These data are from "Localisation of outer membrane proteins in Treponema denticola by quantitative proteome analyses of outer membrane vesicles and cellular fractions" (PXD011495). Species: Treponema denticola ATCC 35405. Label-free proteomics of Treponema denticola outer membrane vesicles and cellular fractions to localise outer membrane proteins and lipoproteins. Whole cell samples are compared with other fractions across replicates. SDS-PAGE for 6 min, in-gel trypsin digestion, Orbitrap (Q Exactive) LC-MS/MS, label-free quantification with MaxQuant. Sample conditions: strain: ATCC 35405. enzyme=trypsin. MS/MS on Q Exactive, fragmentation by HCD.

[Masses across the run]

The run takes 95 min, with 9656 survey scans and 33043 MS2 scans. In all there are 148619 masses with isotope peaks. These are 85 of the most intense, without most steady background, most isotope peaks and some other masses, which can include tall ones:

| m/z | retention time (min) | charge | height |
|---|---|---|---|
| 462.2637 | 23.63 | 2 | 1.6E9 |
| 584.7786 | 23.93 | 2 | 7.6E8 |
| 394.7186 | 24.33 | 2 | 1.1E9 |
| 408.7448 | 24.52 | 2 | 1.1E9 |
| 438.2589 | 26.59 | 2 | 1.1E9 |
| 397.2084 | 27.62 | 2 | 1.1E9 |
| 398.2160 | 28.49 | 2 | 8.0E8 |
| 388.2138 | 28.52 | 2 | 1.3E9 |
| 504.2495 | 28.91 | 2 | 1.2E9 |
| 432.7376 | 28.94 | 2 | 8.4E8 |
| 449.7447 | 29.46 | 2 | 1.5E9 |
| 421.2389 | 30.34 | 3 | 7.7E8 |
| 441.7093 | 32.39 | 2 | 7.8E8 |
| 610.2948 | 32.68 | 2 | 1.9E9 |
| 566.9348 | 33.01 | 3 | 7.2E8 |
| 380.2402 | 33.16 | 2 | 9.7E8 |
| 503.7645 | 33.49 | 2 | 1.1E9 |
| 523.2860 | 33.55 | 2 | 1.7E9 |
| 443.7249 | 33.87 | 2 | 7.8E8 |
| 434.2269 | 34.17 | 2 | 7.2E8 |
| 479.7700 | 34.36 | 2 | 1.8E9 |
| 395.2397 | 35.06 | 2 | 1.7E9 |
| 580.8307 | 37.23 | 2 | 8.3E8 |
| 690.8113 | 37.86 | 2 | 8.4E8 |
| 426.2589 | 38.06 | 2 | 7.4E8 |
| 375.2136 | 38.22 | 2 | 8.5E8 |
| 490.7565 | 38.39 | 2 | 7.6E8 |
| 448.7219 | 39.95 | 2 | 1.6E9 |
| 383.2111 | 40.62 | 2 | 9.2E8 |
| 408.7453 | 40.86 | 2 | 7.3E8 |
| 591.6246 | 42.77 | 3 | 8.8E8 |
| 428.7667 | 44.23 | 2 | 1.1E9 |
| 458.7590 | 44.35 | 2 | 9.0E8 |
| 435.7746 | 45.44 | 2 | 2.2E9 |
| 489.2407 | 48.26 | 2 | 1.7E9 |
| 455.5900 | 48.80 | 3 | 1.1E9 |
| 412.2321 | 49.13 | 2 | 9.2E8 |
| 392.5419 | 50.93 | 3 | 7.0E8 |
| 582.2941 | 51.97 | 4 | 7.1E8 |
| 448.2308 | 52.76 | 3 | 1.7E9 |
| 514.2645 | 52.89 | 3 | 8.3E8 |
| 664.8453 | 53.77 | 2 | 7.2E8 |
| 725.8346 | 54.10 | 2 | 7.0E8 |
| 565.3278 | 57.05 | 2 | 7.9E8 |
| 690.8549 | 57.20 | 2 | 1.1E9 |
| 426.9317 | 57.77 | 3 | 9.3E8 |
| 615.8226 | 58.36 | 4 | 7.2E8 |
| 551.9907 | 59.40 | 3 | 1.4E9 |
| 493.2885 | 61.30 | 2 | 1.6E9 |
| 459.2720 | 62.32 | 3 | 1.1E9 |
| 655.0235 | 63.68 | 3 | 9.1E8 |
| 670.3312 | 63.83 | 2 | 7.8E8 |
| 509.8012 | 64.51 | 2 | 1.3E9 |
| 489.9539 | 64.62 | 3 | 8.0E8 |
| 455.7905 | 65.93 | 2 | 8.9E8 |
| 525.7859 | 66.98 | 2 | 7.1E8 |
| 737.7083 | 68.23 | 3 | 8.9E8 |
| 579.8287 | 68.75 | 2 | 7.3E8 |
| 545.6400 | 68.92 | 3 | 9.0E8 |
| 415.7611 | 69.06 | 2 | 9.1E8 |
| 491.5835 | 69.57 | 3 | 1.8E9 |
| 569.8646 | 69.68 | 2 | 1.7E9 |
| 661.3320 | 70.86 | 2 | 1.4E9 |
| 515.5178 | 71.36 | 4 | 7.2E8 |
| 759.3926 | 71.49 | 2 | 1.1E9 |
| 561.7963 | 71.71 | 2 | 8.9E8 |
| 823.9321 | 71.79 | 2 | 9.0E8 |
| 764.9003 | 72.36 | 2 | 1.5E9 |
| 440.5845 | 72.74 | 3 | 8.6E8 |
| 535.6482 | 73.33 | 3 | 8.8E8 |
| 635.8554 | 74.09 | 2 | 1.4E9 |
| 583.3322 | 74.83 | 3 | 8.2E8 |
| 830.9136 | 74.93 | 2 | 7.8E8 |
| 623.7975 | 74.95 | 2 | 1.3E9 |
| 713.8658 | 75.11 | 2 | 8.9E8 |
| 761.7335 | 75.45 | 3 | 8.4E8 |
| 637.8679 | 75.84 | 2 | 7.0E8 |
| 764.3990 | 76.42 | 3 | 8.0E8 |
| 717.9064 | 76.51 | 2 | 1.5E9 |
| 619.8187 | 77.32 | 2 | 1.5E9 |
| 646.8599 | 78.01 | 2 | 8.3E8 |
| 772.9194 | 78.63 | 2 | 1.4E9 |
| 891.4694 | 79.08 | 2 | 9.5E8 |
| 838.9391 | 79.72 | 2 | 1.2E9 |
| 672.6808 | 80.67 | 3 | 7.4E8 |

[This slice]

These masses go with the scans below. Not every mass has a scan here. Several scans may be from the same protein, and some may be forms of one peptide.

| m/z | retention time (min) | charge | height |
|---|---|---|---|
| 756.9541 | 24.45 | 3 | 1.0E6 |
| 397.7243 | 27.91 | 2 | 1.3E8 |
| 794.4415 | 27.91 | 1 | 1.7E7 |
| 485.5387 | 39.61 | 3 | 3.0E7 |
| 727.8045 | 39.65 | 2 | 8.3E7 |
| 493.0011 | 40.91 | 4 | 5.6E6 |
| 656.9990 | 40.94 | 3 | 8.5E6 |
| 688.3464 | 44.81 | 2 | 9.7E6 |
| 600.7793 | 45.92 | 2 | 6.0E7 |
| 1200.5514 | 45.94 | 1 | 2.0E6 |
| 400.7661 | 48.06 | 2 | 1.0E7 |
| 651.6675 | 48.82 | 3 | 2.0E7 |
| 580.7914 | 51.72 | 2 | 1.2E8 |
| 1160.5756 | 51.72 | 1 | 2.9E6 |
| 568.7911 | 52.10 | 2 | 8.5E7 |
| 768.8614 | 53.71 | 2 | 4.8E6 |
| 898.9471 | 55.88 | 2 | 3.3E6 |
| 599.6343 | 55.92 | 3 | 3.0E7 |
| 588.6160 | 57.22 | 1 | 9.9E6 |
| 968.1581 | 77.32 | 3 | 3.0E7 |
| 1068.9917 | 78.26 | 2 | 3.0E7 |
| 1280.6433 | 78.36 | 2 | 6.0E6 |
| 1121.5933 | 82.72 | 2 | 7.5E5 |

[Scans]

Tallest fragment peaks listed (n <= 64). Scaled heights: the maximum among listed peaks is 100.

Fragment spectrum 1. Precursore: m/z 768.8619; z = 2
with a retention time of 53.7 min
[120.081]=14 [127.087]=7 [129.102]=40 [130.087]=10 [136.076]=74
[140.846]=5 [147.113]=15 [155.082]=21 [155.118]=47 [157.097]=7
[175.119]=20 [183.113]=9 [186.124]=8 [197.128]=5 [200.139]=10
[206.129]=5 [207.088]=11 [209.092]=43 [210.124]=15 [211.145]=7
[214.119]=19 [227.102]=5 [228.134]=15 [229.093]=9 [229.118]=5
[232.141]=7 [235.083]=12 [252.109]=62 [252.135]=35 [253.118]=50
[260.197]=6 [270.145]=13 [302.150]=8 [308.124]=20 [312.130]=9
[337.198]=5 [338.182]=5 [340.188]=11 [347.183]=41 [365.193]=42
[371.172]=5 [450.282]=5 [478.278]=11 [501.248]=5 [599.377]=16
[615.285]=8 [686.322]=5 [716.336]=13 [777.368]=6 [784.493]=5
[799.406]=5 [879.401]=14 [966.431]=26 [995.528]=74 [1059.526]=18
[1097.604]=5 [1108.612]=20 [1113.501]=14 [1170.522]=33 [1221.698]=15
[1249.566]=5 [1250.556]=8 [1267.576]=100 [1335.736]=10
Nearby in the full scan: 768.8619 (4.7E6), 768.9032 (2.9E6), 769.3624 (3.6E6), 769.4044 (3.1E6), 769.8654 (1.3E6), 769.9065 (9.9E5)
Fragment matches: no assignments
Best candidate: unknown

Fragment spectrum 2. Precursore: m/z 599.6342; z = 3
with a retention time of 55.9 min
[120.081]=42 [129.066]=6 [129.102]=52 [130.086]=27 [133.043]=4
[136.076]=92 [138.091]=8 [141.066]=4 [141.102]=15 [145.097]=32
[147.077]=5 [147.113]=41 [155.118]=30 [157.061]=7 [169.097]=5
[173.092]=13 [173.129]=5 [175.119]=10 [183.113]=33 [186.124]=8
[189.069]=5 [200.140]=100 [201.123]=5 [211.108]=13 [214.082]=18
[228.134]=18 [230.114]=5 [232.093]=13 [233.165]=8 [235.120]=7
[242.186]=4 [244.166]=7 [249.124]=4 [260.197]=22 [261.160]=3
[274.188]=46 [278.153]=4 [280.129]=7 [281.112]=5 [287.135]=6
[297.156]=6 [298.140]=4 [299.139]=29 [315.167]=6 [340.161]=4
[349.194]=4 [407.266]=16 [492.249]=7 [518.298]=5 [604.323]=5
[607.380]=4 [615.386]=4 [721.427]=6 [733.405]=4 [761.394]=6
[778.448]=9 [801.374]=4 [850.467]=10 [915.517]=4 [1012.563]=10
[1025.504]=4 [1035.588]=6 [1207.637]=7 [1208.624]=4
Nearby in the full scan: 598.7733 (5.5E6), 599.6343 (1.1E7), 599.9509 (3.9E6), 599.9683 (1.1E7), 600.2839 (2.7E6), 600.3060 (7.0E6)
Fragment matches:
- y1 +K, 147.113
- y2 +L, 260.197
- y3 +F, 407.266
- y5 +SI, 607.380
- y6 +N, 721.427
- y7 +E, 850.467
- y9 +GK, 1035.588
- y9++, 518.298
- y11 +GD, 1207.637
- y11++, 604.323
- b2 +NL, 228.134
- b3 +S, 315.167
- y1-H2O, 129.102
- y1-NH3, 130.086
- y2-H2O, 242.186
- b2-NH3, 211.108
- b3-H2O, 297.156
- b3-NH3, 298.140
- a2, 200.140
- internal-SSG-H2O, 214.082
- internal-SSG, 232.093
- Imm-F, 120.081
Best candidate: NLSSGMGDGKENSIFLK - 0.99

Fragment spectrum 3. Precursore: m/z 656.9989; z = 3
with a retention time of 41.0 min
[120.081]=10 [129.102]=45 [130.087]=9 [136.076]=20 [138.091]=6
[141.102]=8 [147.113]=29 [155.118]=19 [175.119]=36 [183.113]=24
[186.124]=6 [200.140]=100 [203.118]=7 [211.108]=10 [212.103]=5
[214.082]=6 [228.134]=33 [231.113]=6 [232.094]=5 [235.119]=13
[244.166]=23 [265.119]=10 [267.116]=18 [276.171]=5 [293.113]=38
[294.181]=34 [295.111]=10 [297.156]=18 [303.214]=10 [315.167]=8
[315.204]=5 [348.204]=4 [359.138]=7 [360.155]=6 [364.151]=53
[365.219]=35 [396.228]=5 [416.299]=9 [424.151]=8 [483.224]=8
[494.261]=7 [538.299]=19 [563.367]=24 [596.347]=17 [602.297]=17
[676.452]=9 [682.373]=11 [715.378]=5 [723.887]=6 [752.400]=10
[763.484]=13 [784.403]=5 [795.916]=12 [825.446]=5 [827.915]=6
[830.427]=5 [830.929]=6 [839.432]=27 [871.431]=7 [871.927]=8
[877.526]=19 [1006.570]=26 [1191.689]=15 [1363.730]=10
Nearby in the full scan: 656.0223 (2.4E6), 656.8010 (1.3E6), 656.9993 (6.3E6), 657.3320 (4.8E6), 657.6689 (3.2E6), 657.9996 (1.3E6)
Fragment matches:
- y1 +R, 175.119
- y2 +K, 303.214
- y3 +L, 416.299
- y4 +F, 563.367
- y5 +I, 676.452
- y6 +S, 763.484
- y7 +N, 877.526
- y8 +E, 1006.570
- y10 +GK, 1191.689
- y10++, 596.347
- y12 +GD, 1363.730
- y12++, 682.373
- y14++ +GM(ox), 784.403
- y15++ +S, 827.915
- y16++ +S, 871.431
- b2 +NL, 228.134
- b3 +S, 315.167
- y14-CH4SO++, 752.400
- y15-CH4SO++, 795.916
- y16-CH4SO++, 839.432
- b2-NH3, 211.108
- b3-H2O, 297.156
- a2, 200.140
- internal-SSG-H2O, 214.082
- internal-SSG, 232.094
- Imm-F, 120.081
- y16++ isotope, 871.927
Best candidate: NLSSGM(ox)GDGKENSIFLKR - 0.99

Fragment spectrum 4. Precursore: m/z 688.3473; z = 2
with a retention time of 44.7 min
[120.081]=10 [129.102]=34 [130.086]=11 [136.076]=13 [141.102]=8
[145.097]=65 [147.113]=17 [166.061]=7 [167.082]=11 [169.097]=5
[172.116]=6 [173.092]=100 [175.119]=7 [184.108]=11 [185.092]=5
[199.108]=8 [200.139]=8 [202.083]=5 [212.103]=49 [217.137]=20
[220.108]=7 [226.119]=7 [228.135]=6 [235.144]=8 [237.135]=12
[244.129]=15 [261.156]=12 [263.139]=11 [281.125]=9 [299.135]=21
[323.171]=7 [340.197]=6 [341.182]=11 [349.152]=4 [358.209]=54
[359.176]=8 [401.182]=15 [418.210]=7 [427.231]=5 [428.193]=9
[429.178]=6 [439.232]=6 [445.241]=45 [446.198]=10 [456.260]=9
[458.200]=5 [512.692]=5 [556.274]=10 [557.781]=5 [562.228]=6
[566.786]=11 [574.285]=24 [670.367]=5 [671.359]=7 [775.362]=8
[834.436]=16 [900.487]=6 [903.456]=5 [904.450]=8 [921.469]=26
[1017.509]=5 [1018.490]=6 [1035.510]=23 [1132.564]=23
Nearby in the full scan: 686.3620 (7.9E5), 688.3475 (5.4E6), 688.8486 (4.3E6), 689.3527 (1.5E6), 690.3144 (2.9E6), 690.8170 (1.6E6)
Fragment matches:
- y1 +K, 147.113
- y2 +N, 261.156
- y3 +P, 358.209
- y4 +S, 445.241
- y5 +E, 574.285
- y7 +FI, 834.436
- y8 +S, 921.469
- y9 +N, 1035.510
- y10 +P, 1132.564
- y10++, 566.786
- b2 +TA, 173.092
- b3 +A, 244.129
- b4 +P, 341.182
- b10, 1018.490
- y1-H2O, 129.102
- y1-NH3, 130.086
- y3-H2O, 340.197
- y4-H2O, 427.231
- y5-H2O, 556.274
- y8-H2O, 903.456
- y8-NH3, 904.450
- y9-H2O, 1017.509
- y10-H2O++, 557.781
- b3-H2O, 226.119
- b4-H2O, 323.171
- a2, 145.097
- internal-AP-CO, 141.102
- internal-SP-H2O, 167.082
- internal-AP, 169.097
- internal-PN-CO, 184.108
- internal-SP, 185.092
- internal-NS, 202.083
- internal-PN, 212.103
- internal-PNS-H2O, 281.125
- internal-PNS, 299.135
- internal-NSF, 349.152
- Imm-F, 120.081
Best candidate: TAAPNSFIESPNK - 0.99

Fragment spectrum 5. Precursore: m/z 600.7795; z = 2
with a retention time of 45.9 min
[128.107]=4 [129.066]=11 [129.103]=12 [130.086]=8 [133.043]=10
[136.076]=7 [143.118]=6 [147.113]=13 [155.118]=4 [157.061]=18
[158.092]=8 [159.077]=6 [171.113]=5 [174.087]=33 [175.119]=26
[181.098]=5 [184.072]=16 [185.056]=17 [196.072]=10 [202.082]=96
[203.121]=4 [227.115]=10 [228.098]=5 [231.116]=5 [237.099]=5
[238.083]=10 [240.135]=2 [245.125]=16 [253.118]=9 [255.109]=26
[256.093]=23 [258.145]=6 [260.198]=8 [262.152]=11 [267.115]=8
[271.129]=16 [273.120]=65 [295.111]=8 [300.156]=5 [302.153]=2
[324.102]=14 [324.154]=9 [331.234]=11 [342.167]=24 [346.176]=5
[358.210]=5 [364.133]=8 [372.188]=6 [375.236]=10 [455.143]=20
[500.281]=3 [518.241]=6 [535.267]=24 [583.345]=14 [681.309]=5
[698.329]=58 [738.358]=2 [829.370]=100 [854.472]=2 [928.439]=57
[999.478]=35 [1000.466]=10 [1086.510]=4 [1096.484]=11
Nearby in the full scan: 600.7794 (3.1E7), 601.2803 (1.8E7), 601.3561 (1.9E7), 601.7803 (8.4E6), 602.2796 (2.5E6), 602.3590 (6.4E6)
Fragment matches:
- y1 +R, 175.119
- y2 +S, 262.152
- y3 +I, 375.236
- y4 +C(cam), 535.267
- y5 +Y, 698.329
- y6 +M, 829.370
- y7 +V, 928.439
- y8 +A, 999.478
- y9 +S, 1086.510
- b2 +NS, 202.082
- b3 +A, 273.120
- b4 +V, 372.188
- y1-NH3, 158.092
- y3-NH3, 358.210
- y4-NH3, 518.241
- y5-NH3, 681.309
- b2-H2O, 184.072
- b2-NH3, 185.056
- b3-H2O, 255.109
- b3-NH3, 256.093
- a2, 174.087
- a3, 245.125
- internal-AV-CO, 143.118
- internal-SA, 159.077
- internal-AV, 171.113
- internal-VM-CO, 203.121
- internal-VM, 231.116
- internal-SAV-H2O, 240.135
- internal-SAV, 258.145
- internal-MY-CO, 267.115
- internal-MY, 295.111
- internal-AVM, 302.153
- internal-YC(cam), 324.102
- internal-MYC(cam), 455.143
- Imm-C(cam), 133.043
- Imm-Y, 136.076
Best candidate: NSAVMYC(cam)ISR - 0.99

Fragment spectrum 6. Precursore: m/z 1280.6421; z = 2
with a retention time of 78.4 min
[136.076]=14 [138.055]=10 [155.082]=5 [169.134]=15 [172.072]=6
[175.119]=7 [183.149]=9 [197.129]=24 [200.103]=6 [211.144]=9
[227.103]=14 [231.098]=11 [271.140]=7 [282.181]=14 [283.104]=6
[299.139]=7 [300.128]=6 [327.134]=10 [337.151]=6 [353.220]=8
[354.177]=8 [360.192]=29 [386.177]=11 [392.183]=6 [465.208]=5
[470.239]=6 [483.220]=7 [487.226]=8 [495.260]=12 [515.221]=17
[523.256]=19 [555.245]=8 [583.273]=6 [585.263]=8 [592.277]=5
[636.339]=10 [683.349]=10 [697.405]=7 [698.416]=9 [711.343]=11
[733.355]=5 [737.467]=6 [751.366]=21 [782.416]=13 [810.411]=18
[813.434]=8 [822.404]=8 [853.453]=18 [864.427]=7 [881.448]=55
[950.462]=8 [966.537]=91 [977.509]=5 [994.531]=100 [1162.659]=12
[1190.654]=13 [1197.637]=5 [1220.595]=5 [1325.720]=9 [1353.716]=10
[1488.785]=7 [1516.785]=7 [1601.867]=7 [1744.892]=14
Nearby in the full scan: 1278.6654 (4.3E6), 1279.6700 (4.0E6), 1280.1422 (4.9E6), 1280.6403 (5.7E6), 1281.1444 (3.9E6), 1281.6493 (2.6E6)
Fragment matches:
- b3 +NDR, 386.177
- b4 +E, 515.221
- b6 +PV, 711.343
- b7 +V, 810.411
- b8 +A, 881.448
- b9 +I, 994.531
- b11 +PV, 1190.654
- b12 +Y, 1353.716
- b13 +Y, 1516.785
- b15 +LD, 1744.892
- y2-H2O, 227.103
- b8-NH3, 864.427
- b9-NH3, 977.509
- a4, 487.226
- a6, 683.349
- a7, 782.416
- a8, 853.453
- a9, 966.537
- a11, 1162.659
- a12, 1325.720
- a13, 1488.785
- internal-GNV, 271.140
- internal-AIP, 282.181
- internal-QGN, 300.128
- internal-PVY, 360.192
- internal-YLD, 392.183
- internal-PVYY, 523.256
- internal-YYLD, 555.245
- internal-PVYYL, 636.339
- internal-PVYYLD, 751.366
- Imm-Y, 136.076
Best candidate: NDREPVVAIPVYYLDAQGNVTEP via the M+1 peak - 0.90

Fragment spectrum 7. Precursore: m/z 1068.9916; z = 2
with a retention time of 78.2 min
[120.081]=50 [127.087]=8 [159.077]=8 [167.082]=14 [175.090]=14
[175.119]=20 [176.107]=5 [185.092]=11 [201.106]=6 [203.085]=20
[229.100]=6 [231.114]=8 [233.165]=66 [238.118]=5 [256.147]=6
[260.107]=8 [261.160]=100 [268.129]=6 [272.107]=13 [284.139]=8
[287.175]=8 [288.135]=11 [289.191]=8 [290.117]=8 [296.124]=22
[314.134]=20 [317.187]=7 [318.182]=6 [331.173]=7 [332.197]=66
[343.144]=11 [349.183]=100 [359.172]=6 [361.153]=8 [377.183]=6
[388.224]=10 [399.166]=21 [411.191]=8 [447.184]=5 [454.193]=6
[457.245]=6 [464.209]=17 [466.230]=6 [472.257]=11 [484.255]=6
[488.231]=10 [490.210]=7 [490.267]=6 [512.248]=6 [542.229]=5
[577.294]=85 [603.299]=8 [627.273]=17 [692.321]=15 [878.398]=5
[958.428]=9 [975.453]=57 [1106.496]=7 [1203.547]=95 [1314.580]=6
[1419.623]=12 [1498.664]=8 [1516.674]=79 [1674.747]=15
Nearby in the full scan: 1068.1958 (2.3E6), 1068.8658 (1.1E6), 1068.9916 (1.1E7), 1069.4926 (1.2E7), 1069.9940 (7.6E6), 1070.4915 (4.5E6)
Fragment matches:
- y1 +R, 175.119
- y3 +SS, 349.183
- y4 +D, 464.209
- y5 +L, 577.294
- y6 +D, 692.321
- y7 +W, 878.398
- y8 +P, 975.453
- y9 +M, 1106.496
- y10 +P, 1203.547
- y12 +SE, 1419.623
- y13 +P, 1516.674
- y15 +GT, 1674.747
- b2 +FL, 261.160
- b3 +A, 332.197
- y3-H2O, 331.173
- y4-NH3, 447.184
- y8-NH3, 958.428
- y11-H2O, 1314.580
- y13-H2O, 1498.664
- b6-H2O, 603.299
- a2, 233.165
- internal-GT, 159.077
- internal-PS-H2O, 167.082
- internal-AM-CO, 175.090
- internal-PS, 185.092
- internal-PM-CO, 201.106
- internal-AM, 203.085
- internal-PM, 229.100
- internal-PW-CO, 256.147
- internal-AMG, 260.107
- internal-MGT-H2O, 272.107
- internal-PW, 284.139
- internal-MGT, 290.117
- internal-PSE-H2O, 296.124
- internal-PSE, 314.134
- internal-AMGT, 361.153
- internal-PWD, 399.166
- internal-PSEP, 411.191
- internal-PWDL, 512.248
- internal-PSEPM, 542.229
- internal-PWDLD, 627.273
- Imm-F, 120.081
Best candidate: FLAMGTPSEPMPWDLDSSR - 0.99

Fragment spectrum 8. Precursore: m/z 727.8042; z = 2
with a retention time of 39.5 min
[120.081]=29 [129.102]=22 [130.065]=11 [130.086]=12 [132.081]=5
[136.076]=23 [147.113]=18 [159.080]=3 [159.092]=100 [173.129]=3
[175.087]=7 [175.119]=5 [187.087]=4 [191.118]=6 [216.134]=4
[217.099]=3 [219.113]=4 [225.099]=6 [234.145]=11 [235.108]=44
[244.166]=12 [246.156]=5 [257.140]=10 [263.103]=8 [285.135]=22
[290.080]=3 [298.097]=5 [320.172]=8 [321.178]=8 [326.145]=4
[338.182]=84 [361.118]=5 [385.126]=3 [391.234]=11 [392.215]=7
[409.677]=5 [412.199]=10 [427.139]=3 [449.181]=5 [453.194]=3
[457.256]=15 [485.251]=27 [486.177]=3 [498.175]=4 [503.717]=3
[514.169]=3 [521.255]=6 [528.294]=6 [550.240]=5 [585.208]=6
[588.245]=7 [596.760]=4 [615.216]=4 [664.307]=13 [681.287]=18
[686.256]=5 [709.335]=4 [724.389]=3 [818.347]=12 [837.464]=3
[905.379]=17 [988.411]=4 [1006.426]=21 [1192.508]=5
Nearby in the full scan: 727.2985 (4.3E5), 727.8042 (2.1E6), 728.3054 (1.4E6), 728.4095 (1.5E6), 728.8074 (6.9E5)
Fragment matches:
- y1 +K, 147.113
- y2 +S, 234.145
- y3 +S, 321.178
- y4 +A, 392.215
- y5 +E, 521.255
- y6 +C(cam), 681.287
- y7 +H, 818.347
- y7++, 409.677
- y8 +S, 905.379
- y8++, 453.194
- y9 +T, 1006.426
- y9++, 503.717
- y10 +W, 1192.508
- y10++, 596.760
- b2 +DF, 263.103
- b3 +W, 449.181
- y1-H2O, 129.102
- y1-NH3, 130.086
- y2-H2O, 216.134
- y9-H2O, 988.411
- y10-NH3++, 588.245
- a2, 235.108
- internal-SH, 225.099
- internal-C(cam)E, 290.080
- internal-HC(cam), 298.097
- internal-TSH, 326.145
- internal-C(cam)EA, 361.118
- internal-SHC(cam), 385.126
- internal-HC(cam)E, 427.139
- internal-TSHC(cam), 486.177
- internal-HC(cam)EA, 498.175
- internal-SHC(cam)E, 514.169
- Imm-F, 120.081
- Imm-W, 159.092
Best candidate: DFWTSHC(cam)EASSK - 0.99

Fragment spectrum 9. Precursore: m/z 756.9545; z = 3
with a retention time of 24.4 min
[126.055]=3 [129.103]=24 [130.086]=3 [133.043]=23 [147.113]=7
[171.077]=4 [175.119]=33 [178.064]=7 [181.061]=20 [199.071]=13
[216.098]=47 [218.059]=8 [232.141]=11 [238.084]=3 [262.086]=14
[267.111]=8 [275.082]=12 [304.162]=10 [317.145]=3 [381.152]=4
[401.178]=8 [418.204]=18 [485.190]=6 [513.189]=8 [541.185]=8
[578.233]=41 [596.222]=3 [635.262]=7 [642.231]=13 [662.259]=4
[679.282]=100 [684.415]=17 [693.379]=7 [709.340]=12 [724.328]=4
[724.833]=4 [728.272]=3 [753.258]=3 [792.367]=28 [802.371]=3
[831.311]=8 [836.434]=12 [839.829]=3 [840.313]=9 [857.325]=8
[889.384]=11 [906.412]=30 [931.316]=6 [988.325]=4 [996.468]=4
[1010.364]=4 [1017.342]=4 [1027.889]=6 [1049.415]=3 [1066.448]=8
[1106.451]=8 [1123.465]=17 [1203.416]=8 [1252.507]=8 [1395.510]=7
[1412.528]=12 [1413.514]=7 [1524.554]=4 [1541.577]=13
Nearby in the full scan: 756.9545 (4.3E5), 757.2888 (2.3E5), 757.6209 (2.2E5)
Fragment matches:
- y1 +R, 175.119
- y2 +E, 304.162
- y3 +N, 418.204
- y4 +C(cam), 578.233
- y5 +T, 679.282
- y6 +L, 792.367
- y7 +N, 906.412
- y8 +C(cam), 1066.448
- y9 +G, 1123.465
- y10 +E, 1252.507
- y11 +C(cam), 1412.528
- y12 +E, 1541.577
- y13++ +H, 839.829
- b2 +SQ, 216.098
- b3 +T, 317.145
- b6 +C(cam)NH, 728.272
- b7 +E, 857.325
- b8 +C(cam), 1017.342
- b10 +EG, 1203.416
- y3-NH3, 401.178
- y5-NH3, 662.259
- y7-NH3, 889.384
- y8-NH3, 1049.415
- y11-NH3, 1395.510
- y12-NH3, 1524.554
- y13-NH3++, 831.311
- b2-NH3, 199.071
- internal-GC(cam), 218.059
- internal-TC(cam), 262.086
- internal-HE, 267.111
- internal-C(cam)N, 275.082
- internal-NHE, 381.152
- internal-TC(cam)NH, 513.189
- internal-C(cam)NHE, 541.185
- Imm-C(cam), 133.043
Best candidate: SQTC(cam)NHEC(cam)EGC(cam)NLTC(cam)NER - 0.99

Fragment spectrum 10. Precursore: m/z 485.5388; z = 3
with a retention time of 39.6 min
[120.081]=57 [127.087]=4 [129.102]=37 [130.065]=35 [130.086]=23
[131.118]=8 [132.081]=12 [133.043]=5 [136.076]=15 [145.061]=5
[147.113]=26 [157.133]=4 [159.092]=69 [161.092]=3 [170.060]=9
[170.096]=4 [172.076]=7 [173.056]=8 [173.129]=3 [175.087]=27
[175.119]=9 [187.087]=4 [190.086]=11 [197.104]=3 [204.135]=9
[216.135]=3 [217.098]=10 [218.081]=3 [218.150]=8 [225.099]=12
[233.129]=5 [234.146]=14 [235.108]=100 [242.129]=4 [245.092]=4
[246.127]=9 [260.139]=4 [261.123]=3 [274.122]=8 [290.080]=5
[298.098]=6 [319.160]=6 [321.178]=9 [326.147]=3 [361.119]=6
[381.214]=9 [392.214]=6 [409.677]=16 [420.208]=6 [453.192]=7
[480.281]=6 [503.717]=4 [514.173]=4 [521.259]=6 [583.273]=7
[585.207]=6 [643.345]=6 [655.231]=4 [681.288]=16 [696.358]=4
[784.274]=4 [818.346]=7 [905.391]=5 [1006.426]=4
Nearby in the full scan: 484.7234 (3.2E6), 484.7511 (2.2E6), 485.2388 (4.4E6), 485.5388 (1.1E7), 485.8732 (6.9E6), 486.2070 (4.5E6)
The same neutral mass as scan 8, at another charge and at about the same time. The peaks in common include scan 8's y4, y5, y6, y7, y7++, y8++, y9 and y9++.
Fragment matches:
- y1 +K, 147.113
- y2 +S, 234.146
- y3 +S, 321.178
- y3++, 161.092
- y4 +A, 392.214
- y5 +E, 521.259
- y6 +C(cam), 681.288
- y7 +H, 818.346
- y7++, 409.677
- y8++ +S, 453.192
- y9 +T, 1006.426
- y9++, 503.717
- y1-H2O, 129.102
- y1-NH3, 130.086
- y2-H2O, 216.135
- b2-H2O, 245.092
- a2, 235.108
- internal-SH-CO, 197.104
- internal-SH, 225.099
- internal-C(cam)E, 290.080
- internal-HC(cam), 298.098
- internal-TSH, 326.147
- internal-C(cam)EA, 361.119
- internal-SHC(cam)E, 514.173
- Imm-F, 120.081
- Imm-C(cam), 133.043
- Imm-W, 159.092
Best candidate: DFWTSHC(cam)EASSK - 0.99

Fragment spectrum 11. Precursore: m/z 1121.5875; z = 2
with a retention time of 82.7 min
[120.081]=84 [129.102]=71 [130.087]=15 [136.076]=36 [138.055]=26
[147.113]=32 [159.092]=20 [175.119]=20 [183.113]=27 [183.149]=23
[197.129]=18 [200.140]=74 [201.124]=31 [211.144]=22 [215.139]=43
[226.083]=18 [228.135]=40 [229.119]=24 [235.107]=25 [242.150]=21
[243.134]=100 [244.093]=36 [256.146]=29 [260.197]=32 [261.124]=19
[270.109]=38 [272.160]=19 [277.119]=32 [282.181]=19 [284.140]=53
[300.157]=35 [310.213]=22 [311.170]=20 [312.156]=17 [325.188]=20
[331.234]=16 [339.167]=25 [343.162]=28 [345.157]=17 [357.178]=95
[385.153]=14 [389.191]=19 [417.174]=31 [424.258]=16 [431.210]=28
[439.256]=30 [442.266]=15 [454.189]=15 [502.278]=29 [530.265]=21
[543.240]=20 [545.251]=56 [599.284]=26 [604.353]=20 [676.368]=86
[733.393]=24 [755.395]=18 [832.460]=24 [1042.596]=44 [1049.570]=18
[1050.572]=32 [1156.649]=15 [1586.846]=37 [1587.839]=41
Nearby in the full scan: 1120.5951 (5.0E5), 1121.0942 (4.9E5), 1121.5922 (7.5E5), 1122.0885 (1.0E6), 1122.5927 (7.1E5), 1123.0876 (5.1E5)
Fragment matches:
- y2 +KL, 260.197
- y3 +A, 331.234
- y5 +C(cam)I, 604.353
- y6 +E, 733.393
- y7 +V, 832.460
- y9 +PI, 1042.596
- y10 +N, 1156.649
- y13 +PWF, 1586.846
- b2 +IE, 243.134
- b3 +N, 357.178
- b3-H2O, 339.167
- a2, 215.139
- internal-IDA, 300.157
- internal-PIV, 310.213
- internal-NPI, 325.188
- internal-NID, 343.162
- internal-C(cam)IA, 345.157
- internal-NPIV, 424.258
- internal-PWF, 431.210
- internal-PIVE, 439.256
- internal-PWFN, 545.251
- internal-PIVEC(cam), 599.284
- Imm-F, 120.081
- Imm-W, 159.092
- y13 isotope, 1587.839
Best candidate: IENIDAPWFNPIVEC(cam)IAKL - 0.99

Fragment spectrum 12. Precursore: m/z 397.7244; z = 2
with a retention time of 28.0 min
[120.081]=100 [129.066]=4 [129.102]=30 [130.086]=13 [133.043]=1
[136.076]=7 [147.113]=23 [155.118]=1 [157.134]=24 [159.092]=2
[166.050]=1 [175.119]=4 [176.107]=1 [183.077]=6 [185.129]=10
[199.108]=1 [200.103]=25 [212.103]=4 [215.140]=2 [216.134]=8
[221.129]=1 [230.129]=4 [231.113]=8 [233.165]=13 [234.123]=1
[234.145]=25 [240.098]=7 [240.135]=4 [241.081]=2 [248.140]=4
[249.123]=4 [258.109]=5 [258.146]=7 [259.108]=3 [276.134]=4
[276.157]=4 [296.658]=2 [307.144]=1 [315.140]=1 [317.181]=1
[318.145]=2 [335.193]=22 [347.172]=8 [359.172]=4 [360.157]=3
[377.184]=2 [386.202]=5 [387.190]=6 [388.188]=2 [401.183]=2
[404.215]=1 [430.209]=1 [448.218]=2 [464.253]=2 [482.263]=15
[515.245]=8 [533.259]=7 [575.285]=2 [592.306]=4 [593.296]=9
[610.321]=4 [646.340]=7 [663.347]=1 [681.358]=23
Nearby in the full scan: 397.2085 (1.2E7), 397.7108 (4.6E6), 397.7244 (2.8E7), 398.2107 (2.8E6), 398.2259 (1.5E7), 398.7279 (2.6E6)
Fragment matches:
- y1 +K, 147.113
- y2 +S, 234.145
- y3 +T, 335.193
- y4 +F, 482.263
- y5 +Q, 610.321
- y6 +A, 681.358
- b2 +IA, 185.129
- y1-H2O, 129.102
- y1-NH3, 130.086
- y2-H2O, 216.134
- y3-H2O, 317.181
- y4-H2O, 464.253
- y5-H2O, 592.306
- y5-NH3, 593.296
- y5-H2O++, 296.658
- y6-H2O, 663.347
- a2, 157.134
- internal-AQ, 200.103
- internal-FT-CO, 221.129
- internal-FT-H2O, 231.113
- internal-QF-CO, 248.140
- internal-FT, 249.123
- internal-QF, 276.134
- internal-AQF, 347.172
- internal-QFT-H2O, 359.172
- internal-QFT, 377.184
- internal-AQFT, 448.218
- Imm-F, 120.081
Best candidate: IAQFTSK - 0.99

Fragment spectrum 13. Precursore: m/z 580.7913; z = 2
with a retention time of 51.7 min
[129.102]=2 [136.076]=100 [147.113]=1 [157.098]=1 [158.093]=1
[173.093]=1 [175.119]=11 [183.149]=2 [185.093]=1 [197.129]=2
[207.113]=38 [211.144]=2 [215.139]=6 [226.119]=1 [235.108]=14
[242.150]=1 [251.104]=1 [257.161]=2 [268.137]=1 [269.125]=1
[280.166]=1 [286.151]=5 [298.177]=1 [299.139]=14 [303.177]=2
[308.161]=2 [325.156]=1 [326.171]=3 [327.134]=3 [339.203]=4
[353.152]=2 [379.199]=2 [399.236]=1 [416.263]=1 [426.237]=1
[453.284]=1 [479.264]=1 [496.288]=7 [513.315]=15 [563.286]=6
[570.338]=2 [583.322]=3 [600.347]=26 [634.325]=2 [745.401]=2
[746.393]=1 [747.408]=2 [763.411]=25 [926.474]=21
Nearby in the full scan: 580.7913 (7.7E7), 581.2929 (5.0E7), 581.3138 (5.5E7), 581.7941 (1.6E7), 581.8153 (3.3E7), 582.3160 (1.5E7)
Fragment matches:
- y1 +R, 175.119
- y2 +Q, 303.177
- y3 +L, 416.263
- y4 +P, 513.315
- y4++, 257.161
- y5 +S, 600.347
- y6 +Y, 763.411
- y7 +Y, 926.474
- b2 +AY, 235.108
- y1-NH3, 158.093
- y2-NH3, 286.151
- y3-NH3, 399.236
- y4-NH3, 496.288
- y5-NH3, 583.322
- y6-H2O, 745.401
- a2, 207.113
- internal-SP-CO, 157.098
- internal-PL-CO, 183.149
- internal-SP, 185.093
- internal-PL, 211.144
- internal-LQ, 242.150
- internal-YS, 251.104
- internal-SPL-H2O, 280.166
- internal-SPL, 298.177
- internal-YY-CO, 299.139
- internal-YY, 327.134
- internal-PLQ, 339.203
- internal-SPLQ, 426.237
- Imm-Y, 136.076
Best candidate: AYYYSPLQR - 0.99
Further peaks fit a co-eluting peptide: EITALAPSTMK [z=2] - y1 147.113, y3 379.199, y5 563.286, y6 634.325, y7 747.408

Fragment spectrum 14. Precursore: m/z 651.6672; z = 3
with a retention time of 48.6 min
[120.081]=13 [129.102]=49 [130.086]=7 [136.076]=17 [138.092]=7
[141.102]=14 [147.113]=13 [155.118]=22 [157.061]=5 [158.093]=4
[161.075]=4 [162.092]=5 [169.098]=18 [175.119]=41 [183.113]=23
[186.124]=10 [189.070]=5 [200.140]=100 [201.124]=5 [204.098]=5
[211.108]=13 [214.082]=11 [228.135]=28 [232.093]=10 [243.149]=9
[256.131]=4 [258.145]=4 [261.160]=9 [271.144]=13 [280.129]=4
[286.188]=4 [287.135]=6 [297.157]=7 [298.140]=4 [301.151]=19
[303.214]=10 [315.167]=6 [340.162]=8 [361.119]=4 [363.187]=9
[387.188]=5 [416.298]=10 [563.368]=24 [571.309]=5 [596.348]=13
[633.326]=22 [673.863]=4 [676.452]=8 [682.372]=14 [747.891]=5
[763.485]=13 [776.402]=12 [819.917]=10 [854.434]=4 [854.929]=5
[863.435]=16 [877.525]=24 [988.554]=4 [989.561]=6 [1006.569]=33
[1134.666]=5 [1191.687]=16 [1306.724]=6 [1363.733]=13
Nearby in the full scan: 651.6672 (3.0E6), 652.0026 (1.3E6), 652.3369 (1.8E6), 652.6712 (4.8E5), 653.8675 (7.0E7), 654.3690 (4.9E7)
Against scan 3, the neutral mass is about 16.00 Da lighter. Recurring here: scan 3's y5, y6, y7, y8, y10, y10++, y12 and y12++. Moved by the same mass, divided by the ion's charge: scan 3's y14++ to 776.402, y15++ to 819.917, y16++ to 863.435.
Fragment matches:
- y1 +R, 175.119
- y2 +K, 303.214
- y3 +L, 416.298
- y4 +F, 563.368
- y5 +I, 676.452
- y6 +S, 763.485
- y7 +N, 877.525
- y8 +E, 1006.569
- y9 +K, 1134.666
- y10 +G, 1191.687
- y10++, 596.348
- y11 +D, 1306.724
- y12 +G, 1363.733
- y12++, 682.372
- y13++ +M, 747.891
- y14++ +G, 776.402
- y15++ +S, 819.917
- y16++ +S, 863.435
- b2 +NL, 228.135
- b3 +S, 315.167
- y1-NH3, 158.093
- y2-NH3, 286.188
- y8-H2O, 988.554
- y12-NH3++, 673.863
- y16-H2O++, 854.434
- y16-NH3++, 854.929
- b2-NH3, 211.108
- b3-H2O, 297.157
- b3-NH3, 298.140
- a2, 200.140
- internal-GM-CO, 161.075
- internal-LS-H2O, 183.113
- internal-GK, 186.124
- internal-GM, 189.070
- internal-LS, 201.124
- internal-SSG-H2O, 214.082
- internal-SSG, 232.093
- internal-KE, 258.145
- internal-IF, 261.160
- internal-DGK, 301.151
- internal-GMGD, 361.119
- Imm-F, 120.081
Best candidate: NLSSGMGDGKENSIFLKR - 0.99

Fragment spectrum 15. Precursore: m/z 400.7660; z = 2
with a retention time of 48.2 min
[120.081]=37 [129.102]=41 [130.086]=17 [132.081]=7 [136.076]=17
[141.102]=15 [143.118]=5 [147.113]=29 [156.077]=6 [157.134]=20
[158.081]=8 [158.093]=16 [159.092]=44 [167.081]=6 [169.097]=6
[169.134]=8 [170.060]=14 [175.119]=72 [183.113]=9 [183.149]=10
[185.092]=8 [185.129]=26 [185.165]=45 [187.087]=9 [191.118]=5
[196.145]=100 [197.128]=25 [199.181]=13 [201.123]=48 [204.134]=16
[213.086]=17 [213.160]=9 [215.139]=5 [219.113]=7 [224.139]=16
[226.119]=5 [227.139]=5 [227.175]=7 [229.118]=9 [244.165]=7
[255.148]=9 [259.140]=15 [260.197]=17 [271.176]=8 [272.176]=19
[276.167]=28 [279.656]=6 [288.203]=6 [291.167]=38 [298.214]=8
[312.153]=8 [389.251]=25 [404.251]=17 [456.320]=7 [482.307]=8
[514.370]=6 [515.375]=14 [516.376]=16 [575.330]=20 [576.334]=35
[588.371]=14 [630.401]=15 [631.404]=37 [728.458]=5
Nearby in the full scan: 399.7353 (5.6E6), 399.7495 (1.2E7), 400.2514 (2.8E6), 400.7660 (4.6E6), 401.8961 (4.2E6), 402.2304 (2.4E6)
Fragment matches:
- y1 +K, 147.113
- y2 +G, 204.134
- y3 +S, 291.167
- y4 +I, 404.251
- y6 +AI, 588.371
- b2 +VI, 213.160
- y1-H2O, 129.102
- y1-NH3, 130.086
- a2, 185.165
Best candidate: VIAIISGK - 0.95

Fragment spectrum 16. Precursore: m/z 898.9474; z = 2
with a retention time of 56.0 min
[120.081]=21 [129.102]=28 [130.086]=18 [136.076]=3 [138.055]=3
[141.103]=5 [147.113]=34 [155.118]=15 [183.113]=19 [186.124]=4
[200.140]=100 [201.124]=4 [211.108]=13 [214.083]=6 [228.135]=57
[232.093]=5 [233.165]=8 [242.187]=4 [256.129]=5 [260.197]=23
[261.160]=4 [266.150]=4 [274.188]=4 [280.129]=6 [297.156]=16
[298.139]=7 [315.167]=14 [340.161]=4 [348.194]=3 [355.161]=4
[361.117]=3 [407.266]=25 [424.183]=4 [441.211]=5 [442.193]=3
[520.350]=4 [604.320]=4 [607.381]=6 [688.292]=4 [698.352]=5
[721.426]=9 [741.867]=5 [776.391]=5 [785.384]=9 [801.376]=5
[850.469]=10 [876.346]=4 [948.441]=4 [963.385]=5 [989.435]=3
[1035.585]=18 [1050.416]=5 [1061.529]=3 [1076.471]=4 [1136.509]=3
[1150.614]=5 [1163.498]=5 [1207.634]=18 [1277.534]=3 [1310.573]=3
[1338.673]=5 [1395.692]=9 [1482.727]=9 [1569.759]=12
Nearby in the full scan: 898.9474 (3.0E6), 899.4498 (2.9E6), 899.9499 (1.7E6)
The same neutral mass as scan 2, in a different charge state and at about the same time. Recurring here: that scan's y2, y3, y5, y6, y7, y9, y11 and y11++.
Fragment matches:
- y1 +K, 147.113
- y2 +L, 260.197
- y3 +F, 407.266
- y4 +I, 520.350
- y5 +S, 607.381
- y6 +N, 721.426
- y7 +E, 850.469
- y9 +GK, 1035.585
- y10 +D, 1150.614
- y11 +G, 1207.634
- y11++, 604.320
- y12 +M, 1338.673
- y13 +G, 1395.692
- y13++, 698.352
- y14 +S, 1482.727
- y14++, 741.867
- y15 +S, 1569.759
- y15++, 785.384
- b2 +NL, 228.135
- b3 +S, 315.167
- b11, 1076.471
- b13 +NS, 1277.534
- y1-H2O, 129.102
- y1-NH3, 130.086
- y2-H2O, 242.187
- b2-NH3, 211.108
- b3-H2O, 297.156
- b3-NH3, 298.139
- b5-H2O, 441.211
- b5-NH3, 442.193
- a2, 200.140
- internal-LS-H2O, 183.113
- internal-GK, 186.124
- internal-LS, 201.124
- internal-SSG-H2O, 214.083
- internal-SSG, 232.093
- internal-IF-CO, 233.165
- internal-IF, 261.160
- internal-SIF, 348.194
- internal-GMGD, 361.117
- Imm-F, 120.081
Best candidate: NLSSGMGDGKENSIFLK - 0.99

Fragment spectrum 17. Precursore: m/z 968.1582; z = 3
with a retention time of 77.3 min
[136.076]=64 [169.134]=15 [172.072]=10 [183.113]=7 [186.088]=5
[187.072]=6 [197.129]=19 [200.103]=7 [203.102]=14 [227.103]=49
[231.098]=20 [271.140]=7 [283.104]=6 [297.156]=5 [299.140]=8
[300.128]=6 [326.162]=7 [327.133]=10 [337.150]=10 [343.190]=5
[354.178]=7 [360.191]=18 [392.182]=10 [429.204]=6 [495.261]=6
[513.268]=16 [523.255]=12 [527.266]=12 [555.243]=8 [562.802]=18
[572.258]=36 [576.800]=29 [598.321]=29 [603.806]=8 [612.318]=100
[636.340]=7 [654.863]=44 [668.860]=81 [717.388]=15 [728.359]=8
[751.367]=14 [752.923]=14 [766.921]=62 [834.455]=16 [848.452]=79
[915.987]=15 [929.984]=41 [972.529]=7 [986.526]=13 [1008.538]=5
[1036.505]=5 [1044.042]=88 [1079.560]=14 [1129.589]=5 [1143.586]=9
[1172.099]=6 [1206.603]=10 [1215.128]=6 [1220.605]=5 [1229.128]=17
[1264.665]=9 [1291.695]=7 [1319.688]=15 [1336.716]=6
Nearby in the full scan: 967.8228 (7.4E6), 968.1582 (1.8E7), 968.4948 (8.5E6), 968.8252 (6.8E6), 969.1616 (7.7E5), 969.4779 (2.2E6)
Fragment matches:
- b2 +WR, 343.190
- b4 +ND, 572.258
- b5 +R, 728.359
- b6++ +E, 429.204
- b8++ +PV, 527.266
- b9++ +V, 576.800
- b10++ +A, 612.318
- b11 +I, 1336.716
- b11++, 668.860
- b12++ +P, 717.388
- b13++ +V, 766.921
- b14++ +Y, 848.452
- b15++ +Y, 929.984
- b16++ +L, 986.526
- b17++ +D, 1044.042
- b18++ +A, 1079.560
- b19++ +Q, 1143.586
- b20++ +G, 1172.099
- b21++ +N, 1229.128
- y2-H2O, 227.103
- b2-NH3, 326.162
- b8-NH3, 1036.505
- b10-NH3, 1206.603
- b10-NH3++, 603.806
- b11-NH3, 1319.688
- b21-NH3++, 1220.605
- internal-PV-CO, 169.134
- internal-GN, 172.072
- internal-QG, 186.088
- internal-DA, 187.072
- internal-PV, 197.129
- internal-AQ, 200.103
- internal-TE-CO, 203.102
- internal-TE, 231.098
- internal-GNV, 271.140
- internal-YY-CO, 299.140
- internal-YY, 327.133
- internal-PVY, 360.191
- internal-YLD, 392.182
- internal-PVYY, 523.255
- internal-YYLD, 555.243
- internal-PVYYL, 636.340
- internal-PVYYLD, 751.367
- Imm-Y, 136.076
Best candidate: WRNDREPVVAIPVYYLDAQGNVTEP via the M+1 peak - 0.99

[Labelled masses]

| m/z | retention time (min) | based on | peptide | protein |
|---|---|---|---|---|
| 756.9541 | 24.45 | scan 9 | SQTC(cam)NHEC(cam)EGC(cam)NLTC(cam)NER | Iron-sulfur cluster carrier protein (Q73JW9) |
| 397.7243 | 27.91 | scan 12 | IAQFTSK | Lipoprotein (Q73KK7) |
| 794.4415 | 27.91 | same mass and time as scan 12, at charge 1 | IAQFTSK | Lipoprotein (Q73KK7) |
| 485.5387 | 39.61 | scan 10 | DFWTSHC(cam)EASSK | Lipoprotein (Q73KK7) |
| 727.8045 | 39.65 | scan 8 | DFWTSHC(cam)EASSK | Lipoprotein (Q73KK7) |
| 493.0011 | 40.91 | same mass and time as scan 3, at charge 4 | NLSSGM(ox)GDGKENSIFLKR | Lipoprotein (Q73KK7) |
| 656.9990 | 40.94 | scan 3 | NLSSGM(ox)GDGKENSIFLKR | Lipoprotein (Q73KK7) |
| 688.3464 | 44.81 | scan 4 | TAAPNSFIESPNK | Iron-sulfur cluster carrier protein (Q73JW9) |
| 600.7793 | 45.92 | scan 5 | NSAVMYC(cam)ISR | Lipoprotein (Q73KK7) |
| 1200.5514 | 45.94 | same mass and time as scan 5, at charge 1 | NSAVMYC(cam)ISR | Lipoprotein (Q73KK7) |
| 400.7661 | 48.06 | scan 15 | VIAIISGK | Iron-sulfur cluster carrier protein (Q73JW9) |
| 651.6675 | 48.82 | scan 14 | NLSSGMGDGKENSIFLKR | Lipoprotein (Q73KK7) |
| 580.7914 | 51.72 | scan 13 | AYYYSPLQR | Lipoprotein (Q73KK7) |
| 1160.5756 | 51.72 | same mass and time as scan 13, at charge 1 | AYYYSPLQR | Lipoprotein (Q73KK7) |
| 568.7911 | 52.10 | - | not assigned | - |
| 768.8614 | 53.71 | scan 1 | not assigned | - |
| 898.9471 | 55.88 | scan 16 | NLSSGMGDGKENSIFLK | Lipoprotein (Q73KK7) |
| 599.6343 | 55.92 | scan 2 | NLSSGMGDGKENSIFLK | Lipoprotein (Q73KK7) |
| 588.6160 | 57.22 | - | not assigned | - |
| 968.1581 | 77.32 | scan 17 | WRNDREPVVAIPVYYLDAQGNVTEP via the M+1 peak | Lipoprotein (Q73KK7) |
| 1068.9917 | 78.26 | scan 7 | FLAMGTPSEPMPWDLDSSR | Lipoprotein (Q73KK7) |
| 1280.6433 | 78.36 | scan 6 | NDREPVVAIPVYYLDAQGNVTEP via the M+1 peak | Lipoprotein (Q73KK7) |
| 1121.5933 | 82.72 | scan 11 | IENIDAPWFNPIVEC(cam)IAKL | Iron-sulfur cluster carrier protein (Q73JW9) |

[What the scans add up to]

- Scans 2, 3, 5, 6, 7, 8, 10, 12, 13, 14, 16 and 17: 9 peptides of Lipoprotein (TDE_2211, Q73KK7). These scans cover residues 65-83, 89-106, 120-129, 142-169 and 175-199 of its 199 residues.
- Scans 4, 9, 11 and 15: 4 peptides of Iron-sulfur cluster carrier protein (TDE_2518, Q73JW9). These scans cover residues 2-32, 39-46 and 258-276 of its 276 residues.